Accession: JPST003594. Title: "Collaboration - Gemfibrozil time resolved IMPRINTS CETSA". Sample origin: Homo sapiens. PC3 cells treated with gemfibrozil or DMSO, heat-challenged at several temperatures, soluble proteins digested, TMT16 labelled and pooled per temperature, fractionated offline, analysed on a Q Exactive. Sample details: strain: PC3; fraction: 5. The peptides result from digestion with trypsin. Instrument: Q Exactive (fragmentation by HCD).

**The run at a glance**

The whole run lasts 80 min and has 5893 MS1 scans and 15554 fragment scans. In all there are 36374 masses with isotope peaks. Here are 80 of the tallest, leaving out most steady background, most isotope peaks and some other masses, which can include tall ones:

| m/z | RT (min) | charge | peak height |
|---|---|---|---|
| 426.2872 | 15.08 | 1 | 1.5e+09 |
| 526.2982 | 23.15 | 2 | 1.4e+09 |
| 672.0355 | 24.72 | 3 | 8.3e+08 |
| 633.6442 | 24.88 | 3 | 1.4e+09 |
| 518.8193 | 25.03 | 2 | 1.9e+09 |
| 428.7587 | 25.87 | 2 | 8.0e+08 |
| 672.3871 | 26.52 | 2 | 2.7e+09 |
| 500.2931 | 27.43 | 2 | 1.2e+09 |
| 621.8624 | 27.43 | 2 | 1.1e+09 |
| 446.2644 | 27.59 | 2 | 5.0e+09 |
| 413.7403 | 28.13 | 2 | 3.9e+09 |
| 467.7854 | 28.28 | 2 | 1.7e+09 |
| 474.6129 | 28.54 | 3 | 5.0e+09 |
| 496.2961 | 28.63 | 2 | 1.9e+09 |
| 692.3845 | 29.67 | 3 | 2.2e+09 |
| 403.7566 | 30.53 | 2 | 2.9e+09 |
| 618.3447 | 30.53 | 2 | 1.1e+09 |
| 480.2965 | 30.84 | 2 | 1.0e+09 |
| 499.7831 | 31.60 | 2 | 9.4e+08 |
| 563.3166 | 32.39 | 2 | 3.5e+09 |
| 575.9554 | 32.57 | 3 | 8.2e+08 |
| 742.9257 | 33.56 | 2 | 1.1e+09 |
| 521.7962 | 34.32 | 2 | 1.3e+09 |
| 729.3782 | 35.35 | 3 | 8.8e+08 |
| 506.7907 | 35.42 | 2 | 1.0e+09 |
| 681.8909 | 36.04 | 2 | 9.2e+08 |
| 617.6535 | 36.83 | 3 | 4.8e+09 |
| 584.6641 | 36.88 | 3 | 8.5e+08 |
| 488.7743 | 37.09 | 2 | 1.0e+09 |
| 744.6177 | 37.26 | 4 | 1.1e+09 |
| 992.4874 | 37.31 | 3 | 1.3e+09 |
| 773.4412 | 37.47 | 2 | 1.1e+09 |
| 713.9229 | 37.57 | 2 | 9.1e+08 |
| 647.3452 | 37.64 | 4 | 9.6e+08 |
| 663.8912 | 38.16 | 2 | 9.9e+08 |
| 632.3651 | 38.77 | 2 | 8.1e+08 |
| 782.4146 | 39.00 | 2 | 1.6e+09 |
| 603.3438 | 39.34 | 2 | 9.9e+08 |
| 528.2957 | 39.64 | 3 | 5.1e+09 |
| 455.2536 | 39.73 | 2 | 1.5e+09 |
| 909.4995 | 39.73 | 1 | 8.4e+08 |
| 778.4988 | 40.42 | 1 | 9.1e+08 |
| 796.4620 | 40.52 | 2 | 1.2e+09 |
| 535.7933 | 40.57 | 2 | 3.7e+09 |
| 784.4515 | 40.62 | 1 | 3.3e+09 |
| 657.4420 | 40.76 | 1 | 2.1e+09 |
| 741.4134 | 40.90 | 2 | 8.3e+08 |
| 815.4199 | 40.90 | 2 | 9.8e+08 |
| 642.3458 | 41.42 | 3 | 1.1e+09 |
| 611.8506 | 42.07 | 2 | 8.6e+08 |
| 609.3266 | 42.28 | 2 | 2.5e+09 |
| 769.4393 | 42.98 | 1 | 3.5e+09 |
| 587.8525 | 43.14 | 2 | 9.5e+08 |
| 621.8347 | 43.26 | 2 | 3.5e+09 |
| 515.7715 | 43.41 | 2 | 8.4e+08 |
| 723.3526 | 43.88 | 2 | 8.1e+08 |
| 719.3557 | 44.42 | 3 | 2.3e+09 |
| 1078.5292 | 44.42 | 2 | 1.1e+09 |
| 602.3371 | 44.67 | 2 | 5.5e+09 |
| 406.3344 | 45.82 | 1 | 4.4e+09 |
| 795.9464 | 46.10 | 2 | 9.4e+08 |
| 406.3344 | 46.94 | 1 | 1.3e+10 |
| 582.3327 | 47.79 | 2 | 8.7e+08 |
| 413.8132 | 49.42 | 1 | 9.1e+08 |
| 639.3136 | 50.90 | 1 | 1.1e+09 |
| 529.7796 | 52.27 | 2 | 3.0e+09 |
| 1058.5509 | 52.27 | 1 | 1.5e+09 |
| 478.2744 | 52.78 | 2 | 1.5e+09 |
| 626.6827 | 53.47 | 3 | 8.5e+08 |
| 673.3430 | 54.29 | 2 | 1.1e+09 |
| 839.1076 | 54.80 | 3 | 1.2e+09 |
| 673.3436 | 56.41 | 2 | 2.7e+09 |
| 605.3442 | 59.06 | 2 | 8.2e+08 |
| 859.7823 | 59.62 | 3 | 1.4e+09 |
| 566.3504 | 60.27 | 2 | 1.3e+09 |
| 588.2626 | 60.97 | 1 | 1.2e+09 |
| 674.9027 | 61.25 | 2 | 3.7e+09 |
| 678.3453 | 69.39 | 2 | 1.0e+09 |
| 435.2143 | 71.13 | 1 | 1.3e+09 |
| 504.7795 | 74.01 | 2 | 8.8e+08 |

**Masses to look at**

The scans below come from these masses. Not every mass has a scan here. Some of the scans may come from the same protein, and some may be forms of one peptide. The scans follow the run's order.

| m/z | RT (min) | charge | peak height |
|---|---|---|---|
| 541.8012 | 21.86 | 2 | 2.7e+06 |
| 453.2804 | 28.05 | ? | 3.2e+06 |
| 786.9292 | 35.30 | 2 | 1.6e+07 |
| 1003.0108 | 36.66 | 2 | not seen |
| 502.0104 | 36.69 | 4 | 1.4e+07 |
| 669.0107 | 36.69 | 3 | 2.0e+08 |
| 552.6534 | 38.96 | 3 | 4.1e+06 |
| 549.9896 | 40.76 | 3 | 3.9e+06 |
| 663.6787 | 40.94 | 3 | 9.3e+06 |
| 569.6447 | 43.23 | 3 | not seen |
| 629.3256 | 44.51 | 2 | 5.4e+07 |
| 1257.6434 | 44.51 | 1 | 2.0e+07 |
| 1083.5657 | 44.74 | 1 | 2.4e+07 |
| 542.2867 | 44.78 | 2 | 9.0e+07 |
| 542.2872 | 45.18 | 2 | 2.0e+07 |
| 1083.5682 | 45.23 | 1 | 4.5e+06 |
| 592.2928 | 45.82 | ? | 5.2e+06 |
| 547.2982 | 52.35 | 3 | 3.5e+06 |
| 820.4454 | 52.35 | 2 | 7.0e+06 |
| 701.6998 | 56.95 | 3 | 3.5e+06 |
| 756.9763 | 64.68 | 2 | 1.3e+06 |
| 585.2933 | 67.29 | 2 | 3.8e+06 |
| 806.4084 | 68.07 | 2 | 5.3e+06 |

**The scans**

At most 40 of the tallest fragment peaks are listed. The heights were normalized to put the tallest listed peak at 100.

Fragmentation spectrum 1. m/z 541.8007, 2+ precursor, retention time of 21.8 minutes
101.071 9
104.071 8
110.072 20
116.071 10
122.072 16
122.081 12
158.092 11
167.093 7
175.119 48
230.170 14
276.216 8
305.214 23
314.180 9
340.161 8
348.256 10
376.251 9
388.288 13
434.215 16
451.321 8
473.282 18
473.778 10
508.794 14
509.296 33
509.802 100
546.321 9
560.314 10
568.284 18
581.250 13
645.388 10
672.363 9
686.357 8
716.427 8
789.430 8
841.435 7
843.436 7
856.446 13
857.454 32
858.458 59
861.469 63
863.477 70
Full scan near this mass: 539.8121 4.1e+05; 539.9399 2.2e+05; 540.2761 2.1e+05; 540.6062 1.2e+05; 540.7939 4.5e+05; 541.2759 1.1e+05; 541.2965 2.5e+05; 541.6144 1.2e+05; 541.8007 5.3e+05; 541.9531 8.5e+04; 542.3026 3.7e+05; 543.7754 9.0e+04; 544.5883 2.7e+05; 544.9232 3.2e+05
Putative IDs:
- (tmtpro)-AM(ox)SVAQR (confidence 80%)
- something else (confidence 20%)
Source protein: ATP-dependent RNA helicase DHX15 (DHX15, O43143), if the peptide is right
Peak identities:
m/z 101.071: imm. Q
m/z 158.092: y1-NH3
m/z 175.119: y1
m/z 305.214: cleaved tag
m/z 348.256: a1
m/z 376.251: b1
m/z 473.282: y4
m/z 509.802: p-CH4SO++
m/z 546.321: b3-CH4SO
m/z 560.314: y5
m/z 645.388: b4-CH4SO
m/z 716.427: b5-CH4SO

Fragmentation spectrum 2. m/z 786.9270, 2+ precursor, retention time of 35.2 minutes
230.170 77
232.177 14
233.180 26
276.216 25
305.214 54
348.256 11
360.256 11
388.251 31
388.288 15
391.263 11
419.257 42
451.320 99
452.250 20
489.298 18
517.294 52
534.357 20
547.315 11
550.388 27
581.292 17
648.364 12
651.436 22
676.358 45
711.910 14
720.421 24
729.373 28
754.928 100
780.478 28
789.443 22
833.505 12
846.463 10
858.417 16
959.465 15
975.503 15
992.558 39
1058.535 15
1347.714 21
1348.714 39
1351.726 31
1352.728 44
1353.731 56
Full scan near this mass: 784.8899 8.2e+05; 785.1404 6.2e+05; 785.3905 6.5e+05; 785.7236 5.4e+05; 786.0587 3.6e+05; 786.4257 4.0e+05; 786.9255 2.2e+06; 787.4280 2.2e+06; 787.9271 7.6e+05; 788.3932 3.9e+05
Putative IDs:
- (tmtpro)-M(ox)EPDETVK(tmtpro) (confidence 99%)
Source protein: UV excision repair protein RAD23 homolog A (RAD23A, P54725)
Peak identities:
m/z 305.214: cleaved tag
m/z 451.320: y1
m/z 452.250: b1
m/z 517.294: b2-CH4SO
m/z 550.388: y2
m/z 581.292: b2
m/z 651.436: y3
m/z 729.373: b4-CH4SO
m/z 754.928: p-CH4SO++
m/z 780.478: y4
m/z 858.417: b5-CH4SO
m/z 959.465: b6-CH4SO
m/z 992.558: y6
m/z 1058.535: b7-CH4SO

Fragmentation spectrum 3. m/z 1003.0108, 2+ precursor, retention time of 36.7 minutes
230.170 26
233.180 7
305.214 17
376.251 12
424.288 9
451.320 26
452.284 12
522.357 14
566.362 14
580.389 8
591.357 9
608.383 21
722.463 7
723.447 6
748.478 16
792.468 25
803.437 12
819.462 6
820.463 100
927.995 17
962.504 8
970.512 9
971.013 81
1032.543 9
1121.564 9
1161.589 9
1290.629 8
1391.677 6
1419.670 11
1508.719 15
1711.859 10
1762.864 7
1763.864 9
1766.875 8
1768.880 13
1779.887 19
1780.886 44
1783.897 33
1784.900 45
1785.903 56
Putative IDs:
- (tmtpro)-FRPDM(ox)EEEEAK(tmtpro) (confidence 99%)
Source protein: Proteasome subunit beta type-7 (PSMB7, Q99436)
Peak identities:
m/z 305.214: cleaved tag
m/z 424.288: a1
m/z 451.320: y1
m/z 452.284: b1
m/z 522.357: y2
m/z 580.389: a2
m/z 591.357: b2-NH3
m/z 608.383: b2
m/z 792.468: a4
m/z 803.437: b4-NH3
m/z 820.463: b4
m/z 971.013: p-CH4SO++
m/z 1032.543: b6-CH4SO
m/z 1121.564: y7-CH4SO
m/z 1161.589: b7-CH4SO
m/z 1290.629: b8-CH4SO
m/z 1419.670: b9-CH4SO

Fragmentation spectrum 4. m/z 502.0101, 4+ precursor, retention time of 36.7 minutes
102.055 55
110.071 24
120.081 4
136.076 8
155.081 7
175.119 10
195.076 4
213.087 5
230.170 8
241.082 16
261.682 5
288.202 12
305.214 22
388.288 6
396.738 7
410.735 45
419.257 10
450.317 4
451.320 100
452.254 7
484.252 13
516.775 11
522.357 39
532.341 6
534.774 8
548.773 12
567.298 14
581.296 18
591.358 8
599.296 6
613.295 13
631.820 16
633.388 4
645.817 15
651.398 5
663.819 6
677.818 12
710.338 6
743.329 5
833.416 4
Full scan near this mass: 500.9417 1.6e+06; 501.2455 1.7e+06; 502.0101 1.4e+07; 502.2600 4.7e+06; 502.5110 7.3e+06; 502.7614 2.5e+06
Putative IDs:
- (tmtpro)-FRPDM(ox)EEEEAK(tmtpro) (confidence 99%)
Source protein: Proteasome subunit beta type-7 (PSMB7, Q99436)
Peak identities:
m/z 102.055: imm. E
m/z 120.081: imm. F
m/z 213.087: internal PD
m/z 261.682: y2++
m/z 305.214: cleaved tag
m/z 410.735: b4++
m/z 451.320: y1
m/z 484.252: b5++
m/z 522.357: y2
m/z 548.773: b6++
m/z 591.358: b2-NH3
m/z 613.295: b7++
m/z 633.388: y3-H2O
m/z 651.398: y3
m/z 677.818: b8++

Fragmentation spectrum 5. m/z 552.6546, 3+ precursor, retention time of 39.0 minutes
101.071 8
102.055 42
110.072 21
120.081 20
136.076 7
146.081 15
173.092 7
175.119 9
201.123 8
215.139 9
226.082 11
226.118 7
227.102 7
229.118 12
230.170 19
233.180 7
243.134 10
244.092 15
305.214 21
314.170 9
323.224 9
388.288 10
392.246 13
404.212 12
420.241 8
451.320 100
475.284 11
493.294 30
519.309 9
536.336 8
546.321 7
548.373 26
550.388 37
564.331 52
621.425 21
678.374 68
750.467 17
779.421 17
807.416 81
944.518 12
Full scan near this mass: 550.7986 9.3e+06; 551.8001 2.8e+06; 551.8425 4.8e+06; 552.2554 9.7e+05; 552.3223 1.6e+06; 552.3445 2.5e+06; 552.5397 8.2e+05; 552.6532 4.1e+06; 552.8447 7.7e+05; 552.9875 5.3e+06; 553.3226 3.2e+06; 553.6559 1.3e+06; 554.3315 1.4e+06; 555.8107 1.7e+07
Putative IDs:
- (tmtpro)-STANEVEAVK(tmtpro) (confidence 99%)
Source protein: Protein disulfide-isomerase (P4HB, P07237)
Peak identities:
m/z 102.055: imm. E
m/z 173.092: internal TA
m/z 201.123: internal EV-CO
m/z 226.082: internal NE-H2O
m/z 229.118: internal EV
m/z 244.092: internal NE
m/z 305.214: cleaved tag
m/z 392.246: b1
m/z 451.320: y1
m/z 475.284: b2-H2O
m/z 493.294: b2
m/z 536.336: a3
m/z 546.321: b3-H2O
m/z 550.388: y2
m/z 564.331: b3
m/z 621.425: y3
m/z 678.374: b4
m/z 750.467: y4
m/z 779.421: a5
m/z 807.416: b5

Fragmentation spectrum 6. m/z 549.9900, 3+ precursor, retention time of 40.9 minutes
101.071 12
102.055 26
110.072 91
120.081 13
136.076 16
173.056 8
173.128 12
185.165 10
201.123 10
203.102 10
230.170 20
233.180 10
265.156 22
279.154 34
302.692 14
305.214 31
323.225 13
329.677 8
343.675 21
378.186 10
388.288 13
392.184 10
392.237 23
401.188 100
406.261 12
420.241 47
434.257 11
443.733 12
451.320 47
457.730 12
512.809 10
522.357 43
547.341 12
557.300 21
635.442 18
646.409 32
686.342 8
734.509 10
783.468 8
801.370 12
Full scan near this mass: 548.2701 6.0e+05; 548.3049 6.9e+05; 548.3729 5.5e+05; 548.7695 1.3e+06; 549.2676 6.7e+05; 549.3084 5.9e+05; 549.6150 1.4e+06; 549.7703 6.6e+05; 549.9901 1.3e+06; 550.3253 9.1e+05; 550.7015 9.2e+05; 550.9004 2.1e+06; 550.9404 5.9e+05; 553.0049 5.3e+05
Putative IDs:
- (tmtpro)-DHEN(deam)IVIAK(tmtpro) (confidence 99%)
Source protein: Protein disulfide-isomerase (P4HB, P07237)
Peak identities:
m/z 102.055: imm. E
m/z 110.072: imm. H
m/z 279.154: b2++
m/z 305.214: cleaved tag
m/z 343.675: b3++
m/z 392.184: b4-H2O++
m/z 401.188: b4++
m/z 420.241: b1
m/z 451.320: y1
m/z 457.730: b5++
m/z 522.357: y2
m/z 557.300: b2
m/z 635.442: y3
m/z 686.342: b3
m/z 734.509: y4
m/z 801.370: b4

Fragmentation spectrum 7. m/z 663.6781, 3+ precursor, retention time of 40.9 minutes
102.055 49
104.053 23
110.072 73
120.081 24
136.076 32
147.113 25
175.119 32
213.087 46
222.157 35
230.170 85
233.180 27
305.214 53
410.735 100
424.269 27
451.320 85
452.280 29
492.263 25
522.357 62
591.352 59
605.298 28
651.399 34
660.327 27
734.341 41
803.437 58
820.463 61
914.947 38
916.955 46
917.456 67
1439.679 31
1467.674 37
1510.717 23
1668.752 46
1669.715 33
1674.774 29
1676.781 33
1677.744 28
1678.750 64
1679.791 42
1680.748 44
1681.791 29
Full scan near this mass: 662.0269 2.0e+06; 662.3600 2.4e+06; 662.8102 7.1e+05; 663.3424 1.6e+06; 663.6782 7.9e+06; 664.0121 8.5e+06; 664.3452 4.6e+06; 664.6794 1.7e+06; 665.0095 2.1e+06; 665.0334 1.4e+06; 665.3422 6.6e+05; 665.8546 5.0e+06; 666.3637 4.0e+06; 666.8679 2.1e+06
Against scan 3, this peptide measures about 15.99 Da lighter. Shared peaks include scan 3's b1, b4, y1 and y2.
Putative IDs:
- (tmtpro)-FRPDMEEEEAK(tmtpro) (confidence 99%)
Source protein: Proteasome subunit beta type-7 (PSMB7, Q99436)
Peak identities:
m/z 102.055: imm. E
m/z 104.053: imm. M
m/z 120.081: imm. F
m/z 305.214: cleaved tag
m/z 410.735: b4++
m/z 451.320: y1
m/z 452.280: b1
m/z 522.357: y2
m/z 591.352: b2-NH3
m/z 605.298: b7++
m/z 651.399: y3
m/z 734.341: b9++
m/z 803.437: b4-NH3
m/z 820.463: b4
m/z 1439.679: a9
m/z 1467.674: b9

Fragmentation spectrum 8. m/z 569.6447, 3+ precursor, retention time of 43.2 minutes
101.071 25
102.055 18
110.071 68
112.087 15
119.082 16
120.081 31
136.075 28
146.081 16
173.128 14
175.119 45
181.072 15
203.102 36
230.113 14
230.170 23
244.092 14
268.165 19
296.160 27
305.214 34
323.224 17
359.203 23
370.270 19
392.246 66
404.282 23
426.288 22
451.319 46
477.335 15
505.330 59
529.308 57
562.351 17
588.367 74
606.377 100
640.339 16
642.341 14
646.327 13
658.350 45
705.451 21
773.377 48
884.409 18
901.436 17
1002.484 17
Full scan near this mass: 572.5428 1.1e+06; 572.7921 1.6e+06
Putative IDs:
- (tmtpro)-SITVTQDEGIRPS (confidence 99%)
Source protein: 3-ketoacyl-CoA thiolase, peroxisomal (ACAA1, P09110)
Peak identities:
m/z 101.071: imm. Q
m/z 102.055: imm. E
m/z 112.087: imm. R-NH3
m/z 203.102: y2
m/z 230.113: internal TQ
m/z 244.092: internal QD
m/z 305.214: cleaved tag
m/z 359.203: y3
m/z 392.246: b1
m/z 477.335: a2
m/z 505.330: b2
m/z 529.308: y5
m/z 588.367: b3-H2O
m/z 606.377: b3
m/z 640.339: y6-H2O
m/z 658.350: y6
m/z 705.451: b4
m/z 773.377: y7
m/z 884.409: y8-NH3
m/z 901.436: y8
m/z 1002.484: y9

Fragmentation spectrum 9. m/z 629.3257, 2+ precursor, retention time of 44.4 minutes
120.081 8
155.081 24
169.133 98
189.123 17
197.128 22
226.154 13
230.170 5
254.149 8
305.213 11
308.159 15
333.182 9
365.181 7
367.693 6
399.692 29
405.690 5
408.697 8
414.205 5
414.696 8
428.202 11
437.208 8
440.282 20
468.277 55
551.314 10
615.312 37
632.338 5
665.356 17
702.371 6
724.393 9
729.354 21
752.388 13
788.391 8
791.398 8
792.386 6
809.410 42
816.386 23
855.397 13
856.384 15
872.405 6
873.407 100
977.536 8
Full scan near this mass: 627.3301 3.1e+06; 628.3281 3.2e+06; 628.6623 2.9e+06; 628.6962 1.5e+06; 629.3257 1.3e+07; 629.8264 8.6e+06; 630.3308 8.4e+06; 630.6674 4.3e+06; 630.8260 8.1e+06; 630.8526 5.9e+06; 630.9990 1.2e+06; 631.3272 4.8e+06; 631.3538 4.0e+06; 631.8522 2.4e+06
Putative IDs:
- (tmtpro)-YM(ox)NSGPVVA (confidence 99%)
Source protein: Nucleoside diphosphate kinase B (NME2, P22392) (or a close relative)
Peak identities:
m/z 155.081: internal GP
m/z 169.133: internal PV-CO
m/z 189.123: y2
m/z 197.128: internal PV
m/z 254.149: internal GPV
m/z 305.213: cleaved tag
m/z 440.282: a1
m/z 468.277: b1
m/z 551.314: b2-CH4SO
m/z 615.312: b2
m/z 665.356: b3-CH4SO
m/z 729.354: b3
m/z 752.388: b4-CH4SO
m/z 788.391: a4
m/z 809.410: b5-CH4SO
m/z 816.386: b4
m/z 855.397: b5-H2O
m/z 856.384: b5-NH3
m/z 873.407: b5

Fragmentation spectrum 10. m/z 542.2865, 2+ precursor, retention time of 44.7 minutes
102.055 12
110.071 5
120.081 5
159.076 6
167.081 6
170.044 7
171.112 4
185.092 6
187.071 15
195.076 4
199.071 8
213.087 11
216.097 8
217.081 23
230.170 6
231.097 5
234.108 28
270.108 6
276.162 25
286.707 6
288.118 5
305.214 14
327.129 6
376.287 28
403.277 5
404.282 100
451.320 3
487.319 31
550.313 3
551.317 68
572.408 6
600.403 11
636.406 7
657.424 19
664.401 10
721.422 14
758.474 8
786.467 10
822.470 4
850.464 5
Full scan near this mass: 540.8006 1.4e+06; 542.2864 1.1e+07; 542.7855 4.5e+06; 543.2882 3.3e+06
Putative IDs:
- (tmtpro)-VM(ox)LGETN (confidence 99%)
Source protein: Nucleoside diphosphate kinase B (NME2, P22392) (or a close relative)
Peak identities:
m/z 102.055: imm. E
m/z 159.076: internal GE-CO
m/z 171.112: internal LG
m/z 187.071: internal GE
m/z 213.087: internal ET-H2O
m/z 216.097: y2-H2O
m/z 217.081: y2-NH3
m/z 231.097: internal ET
m/z 234.108: y2
m/z 270.108: internal GET-H2O
m/z 288.118: internal GET
m/z 305.214: cleaved tag
m/z 376.287: a1
m/z 404.282: b1
m/z 487.319: b2-CH4SO
m/z 551.317: b2
m/z 600.403: b3-CH4SO
m/z 636.406: a3
m/z 657.424: b4-CH4SO
m/z 664.401: b3
m/z 721.422: b4
m/z 786.467: b5-CH4SO
m/z 822.470: a5
m/z 850.464: b5

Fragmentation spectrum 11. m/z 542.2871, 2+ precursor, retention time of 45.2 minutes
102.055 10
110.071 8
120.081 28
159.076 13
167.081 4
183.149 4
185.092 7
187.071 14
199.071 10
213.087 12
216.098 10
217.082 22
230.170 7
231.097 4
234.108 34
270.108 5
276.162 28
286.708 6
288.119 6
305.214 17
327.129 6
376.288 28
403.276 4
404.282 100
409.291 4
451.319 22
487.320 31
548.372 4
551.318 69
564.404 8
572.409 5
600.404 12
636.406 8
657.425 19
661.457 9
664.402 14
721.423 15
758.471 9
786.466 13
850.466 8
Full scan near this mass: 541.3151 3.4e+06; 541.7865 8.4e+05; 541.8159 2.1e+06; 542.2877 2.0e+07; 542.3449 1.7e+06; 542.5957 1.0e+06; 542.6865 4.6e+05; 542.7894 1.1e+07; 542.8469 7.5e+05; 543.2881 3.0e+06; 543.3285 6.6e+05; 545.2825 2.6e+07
The same precursor as scan 10. Shared peaks include that scan's b1, b2, b3, b4, b5 and y2.
Putative IDs:
- (tmtpro)-VM(ox)LGETN (confidence 98%)
Source protein: Nucleoside diphosphate kinase B (NME2, P22392) (or a close relative)
Peak identities:
m/z 102.055: imm. E
m/z 159.076: internal GE-CO
m/z 187.071: internal GE
m/z 213.087: internal ET-H2O
m/z 216.098: y2-H2O
m/z 217.082: y2-NH3
m/z 231.097: internal ET
m/z 234.108: y2
m/z 270.108: internal GET-H2O
m/z 288.119: internal GET
m/z 305.214: cleaved tag
m/z 376.288: a1
m/z 404.282: b1
m/z 487.320: b2-CH4SO
m/z 551.318: b2
m/z 600.404: b3-CH4SO
m/z 636.406: a3
m/z 657.425: b4-CH4SO
m/z 664.402: b3
m/z 721.423: b4
m/z 786.466: b5-CH4SO
m/z 850.466: b5

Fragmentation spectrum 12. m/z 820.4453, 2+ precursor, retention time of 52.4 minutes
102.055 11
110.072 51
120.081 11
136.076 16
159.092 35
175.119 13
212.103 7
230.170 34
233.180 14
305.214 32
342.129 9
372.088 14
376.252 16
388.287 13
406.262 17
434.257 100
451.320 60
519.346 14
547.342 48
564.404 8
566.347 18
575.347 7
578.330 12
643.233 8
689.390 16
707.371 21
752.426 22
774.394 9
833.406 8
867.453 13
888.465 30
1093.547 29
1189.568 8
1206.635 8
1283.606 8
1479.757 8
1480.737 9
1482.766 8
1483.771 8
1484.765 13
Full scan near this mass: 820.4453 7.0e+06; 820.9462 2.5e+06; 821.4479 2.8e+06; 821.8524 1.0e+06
Putative IDs:
- (tmtpro)-ELPEDWDK(tmtpro) (confidence 99%)
Source protein: Protein disulfide-isomerase (P4HB, P07237)
Peak identities:
m/z 102.055: imm. E
m/z 159.092: imm. W
m/z 305.214: cleaved tag
m/z 342.129: internal PED
m/z 406.262: a1
m/z 434.257: b1
m/z 451.320: y1
m/z 519.346: a2
m/z 547.342: b2
m/z 566.347: y2
m/z 643.233: internal PEDWD
m/z 752.426: y3
m/z 867.453: y4
m/z 888.465: b5
m/z 1093.547: y6
m/z 1189.568: b7
m/z 1206.635: y7

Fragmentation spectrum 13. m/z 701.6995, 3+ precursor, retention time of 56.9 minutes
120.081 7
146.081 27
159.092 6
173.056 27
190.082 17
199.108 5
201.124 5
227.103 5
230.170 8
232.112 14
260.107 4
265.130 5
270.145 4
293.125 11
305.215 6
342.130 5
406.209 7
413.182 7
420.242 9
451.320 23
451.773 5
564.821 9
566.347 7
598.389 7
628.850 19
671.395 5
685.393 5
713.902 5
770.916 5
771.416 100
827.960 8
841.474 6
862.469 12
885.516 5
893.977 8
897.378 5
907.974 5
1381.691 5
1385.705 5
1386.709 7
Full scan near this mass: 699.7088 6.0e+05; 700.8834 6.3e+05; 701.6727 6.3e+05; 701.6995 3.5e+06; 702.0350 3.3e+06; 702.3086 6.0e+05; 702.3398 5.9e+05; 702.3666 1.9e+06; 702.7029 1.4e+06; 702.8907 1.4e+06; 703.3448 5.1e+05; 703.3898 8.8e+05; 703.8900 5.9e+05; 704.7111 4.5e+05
Putative IDs:
- (tmtpro)-DVNLRPEQLGDIC(cam)VGN (confidence 99%)
Source protein: 3-ketoacyl-CoA thiolase, peroxisomal (ACAA1, P09110)
Peak identities:
m/z 173.056: y2-NH3
m/z 190.082: y2
m/z 199.108: internal PE-CO
m/z 227.103: internal PE
m/z 232.112: internal C(cam)V-CO
m/z 260.107: internal C(cam)V
m/z 305.215: cleaved tag
m/z 420.242: b1
m/z 451.773: b5++
m/z 564.821: b7++
m/z 628.850: b8++
m/z 685.393: b9++
m/z 713.902: b10++
m/z 771.416: b11++
m/z 827.960: b12++
m/z 885.516: b5-NH3
m/z 907.974: b13++

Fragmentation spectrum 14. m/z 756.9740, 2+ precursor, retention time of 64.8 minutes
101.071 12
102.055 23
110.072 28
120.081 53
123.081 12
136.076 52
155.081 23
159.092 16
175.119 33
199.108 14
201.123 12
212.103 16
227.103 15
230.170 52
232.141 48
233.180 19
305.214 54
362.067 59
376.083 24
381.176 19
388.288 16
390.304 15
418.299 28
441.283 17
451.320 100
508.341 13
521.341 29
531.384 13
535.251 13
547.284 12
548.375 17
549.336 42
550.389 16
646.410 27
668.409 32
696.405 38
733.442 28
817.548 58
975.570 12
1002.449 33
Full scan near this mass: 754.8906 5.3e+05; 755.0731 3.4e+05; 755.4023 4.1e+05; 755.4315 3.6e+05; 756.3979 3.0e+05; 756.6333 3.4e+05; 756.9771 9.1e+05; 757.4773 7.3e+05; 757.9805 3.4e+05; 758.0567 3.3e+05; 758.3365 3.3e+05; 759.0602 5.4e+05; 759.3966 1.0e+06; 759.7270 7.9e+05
Putative IDs:
- (tmtpro)-PFFPGLVK(tmtpro) (confidence 95%)
Source protein: Nucleoside diphosphate kinase B (NME2, P22392) (or a close relative)
Peak identities:
m/z 120.081: imm. F
m/z 305.214: cleaved tag
m/z 451.320: y1
m/z 521.341: a2
m/z 549.336: b2
m/z 550.389: y2
m/z 668.409: a3
m/z 696.405: b3
m/z 817.548: y5

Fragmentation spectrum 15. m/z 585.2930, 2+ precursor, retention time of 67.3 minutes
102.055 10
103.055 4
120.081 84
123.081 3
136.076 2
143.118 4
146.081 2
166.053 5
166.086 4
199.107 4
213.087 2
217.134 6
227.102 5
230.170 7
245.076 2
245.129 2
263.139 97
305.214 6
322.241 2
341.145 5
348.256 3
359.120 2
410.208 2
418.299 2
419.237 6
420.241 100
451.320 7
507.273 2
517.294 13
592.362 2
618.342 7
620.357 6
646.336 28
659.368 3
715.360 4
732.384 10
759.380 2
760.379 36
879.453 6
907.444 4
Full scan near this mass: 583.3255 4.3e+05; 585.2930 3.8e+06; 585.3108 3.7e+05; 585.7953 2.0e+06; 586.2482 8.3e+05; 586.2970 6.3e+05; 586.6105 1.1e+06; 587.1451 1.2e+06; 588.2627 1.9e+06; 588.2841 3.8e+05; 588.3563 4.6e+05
Putative IDs:
- (tmtpro)-DPENFPF (confidence 98%)
Source protein: Ras-related protein Rab-7a (RAB7A, P51149)
Peak identities:
m/z 102.055: imm. E
m/z 120.081: imm. F
m/z 166.086: y1
m/z 199.107: internal PE-CO
m/z 227.102: internal PE
m/z 245.129: y2-H2O
m/z 263.139: y2
m/z 305.214: cleaved tag
m/z 341.145: internal PEN
m/z 410.208: y3
m/z 420.241: b1
m/z 517.294: b2
m/z 618.342: a3
m/z 646.336: b3
m/z 732.384: a4
m/z 760.379: b4
m/z 879.453: a5
m/z 907.444: b5

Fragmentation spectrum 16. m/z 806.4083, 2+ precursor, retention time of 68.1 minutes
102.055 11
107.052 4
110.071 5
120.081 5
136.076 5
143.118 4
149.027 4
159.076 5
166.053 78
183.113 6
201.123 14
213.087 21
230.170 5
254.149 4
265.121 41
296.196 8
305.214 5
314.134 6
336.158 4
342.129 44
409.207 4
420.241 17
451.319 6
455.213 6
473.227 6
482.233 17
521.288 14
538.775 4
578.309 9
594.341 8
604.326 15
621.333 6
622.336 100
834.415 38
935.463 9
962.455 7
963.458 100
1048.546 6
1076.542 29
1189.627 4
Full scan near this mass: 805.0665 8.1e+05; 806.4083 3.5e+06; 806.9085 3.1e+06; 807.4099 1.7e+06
Putative IDs:
- (tmtpro)-DTTPDELLSAVM(ox) (confidence 99%)
Source protein: 3-ketoacyl-CoA thiolase, peroxisomal (ACAA1, P09110)
Peak identities:
m/z 102.055: imm. E
m/z 159.076: internal SA
m/z 166.053: y1
m/z 201.123: y2-CH4SO
m/z 213.087: internal PD
m/z 265.121: y2
m/z 305.214: cleaved tag
m/z 314.134: internal TPD
m/z 336.158: y3
m/z 342.129: internal PDE
m/z 420.241: b1
m/z 455.213: internal PDEL
m/z 521.288: b2
m/z 594.341: a3
m/z 604.326: b3-H2O
m/z 622.336: b3
m/z 834.415: b5
m/z 935.463: a6
m/z 963.458: b6
m/z 1048.546: a7
m/z 1076.542: b7
m/z 1189.627: b8

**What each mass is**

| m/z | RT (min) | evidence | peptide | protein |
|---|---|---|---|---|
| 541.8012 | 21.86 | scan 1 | (tmtpro)-AM(ox)SVAQR (uncertain) | DHX15, if the peptide is right |
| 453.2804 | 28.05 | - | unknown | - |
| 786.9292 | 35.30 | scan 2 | (tmtpro)-M(ox)EPDETVK(tmtpro) | RAD23A |
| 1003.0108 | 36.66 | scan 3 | (tmtpro)-FRPDM(ox)EEEEAK(tmtpro) | PSMB7 |
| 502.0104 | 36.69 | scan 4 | (tmtpro)-FRPDM(ox)EEEEAK(tmtpro) | PSMB7 |
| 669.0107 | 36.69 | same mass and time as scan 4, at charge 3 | (tmtpro)-FRPDM(ox)EEEEAK(tmtpro) | PSMB7 |
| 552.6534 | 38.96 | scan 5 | (tmtpro)-STANEVEAVK(tmtpro) | P4HB |
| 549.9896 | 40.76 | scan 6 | (tmtpro)-DHEN(deam)IVIAK(tmtpro) | P4HB |
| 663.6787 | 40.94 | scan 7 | (tmtpro)-FRPDMEEEEAK(tmtpro) | PSMB7 |
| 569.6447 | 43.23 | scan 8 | (tmtpro)-SITVTQDEGIRPS | ACAA1 |
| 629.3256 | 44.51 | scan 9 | (tmtpro)-YM(ox)NSGPVVA | NME2 (or a close relative) |
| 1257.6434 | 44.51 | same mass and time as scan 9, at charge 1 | (tmtpro)-YM(ox)NSGPVVA | NME2 (or a close relative) |
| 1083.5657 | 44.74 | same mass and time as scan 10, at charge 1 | (tmtpro)-VM(ox)LGETN | NME2 (or a close relative) |
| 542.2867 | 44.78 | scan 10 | (tmtpro)-VM(ox)LGETN | NME2 (or a close relative) |
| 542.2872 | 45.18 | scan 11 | (tmtpro)-VM(ox)LGETN | NME2 (or a close relative) |
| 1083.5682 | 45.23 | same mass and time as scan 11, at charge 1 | (tmtpro)-VM(ox)LGETN | NME2 (or a close relative) |
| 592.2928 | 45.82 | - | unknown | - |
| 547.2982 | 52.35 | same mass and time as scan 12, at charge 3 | (tmtpro)-ELPEDWDK(tmtpro) | P4HB |
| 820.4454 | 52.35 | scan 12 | (tmtpro)-ELPEDWDK(tmtpro) | P4HB |
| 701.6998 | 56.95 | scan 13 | (tmtpro)-DVNLRPEQLGDIC(cam)VGN | ACAA1 |
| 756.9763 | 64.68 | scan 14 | (tmtpro)-PFFPGLVK(tmtpro) | NME2 (or a close relative) |
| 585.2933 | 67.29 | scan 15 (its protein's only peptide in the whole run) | (tmtpro)-DPENFPF | RAB7A (rests on one peptide) |
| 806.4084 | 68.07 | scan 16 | (tmtpro)-DTTPDELLSAVM(ox) | ACAA1 |

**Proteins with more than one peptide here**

- Scans 5, 6 and 12: 3 peptides of Protein disulfide-isomerase (P4HB, P07237). These scans cover residues 359-366, 416-424 and 427-436 of its 508 residues.
- Scans 8, 13 and 16: 3 peptides of 3-ketoacyl-CoA thiolase, peroxisomal (ACAA1, P09110). These scans cover residues 58-69, 75-90 and 239-251 of its 424 residues.
- Scans 9, 10, 11 and 14: 3 peptides of Nucleoside diphosphate kinase B (NME2, P22392). These scans cover residues 59-75 and 89-95 of its 152 residues. Each could also come from a close relative.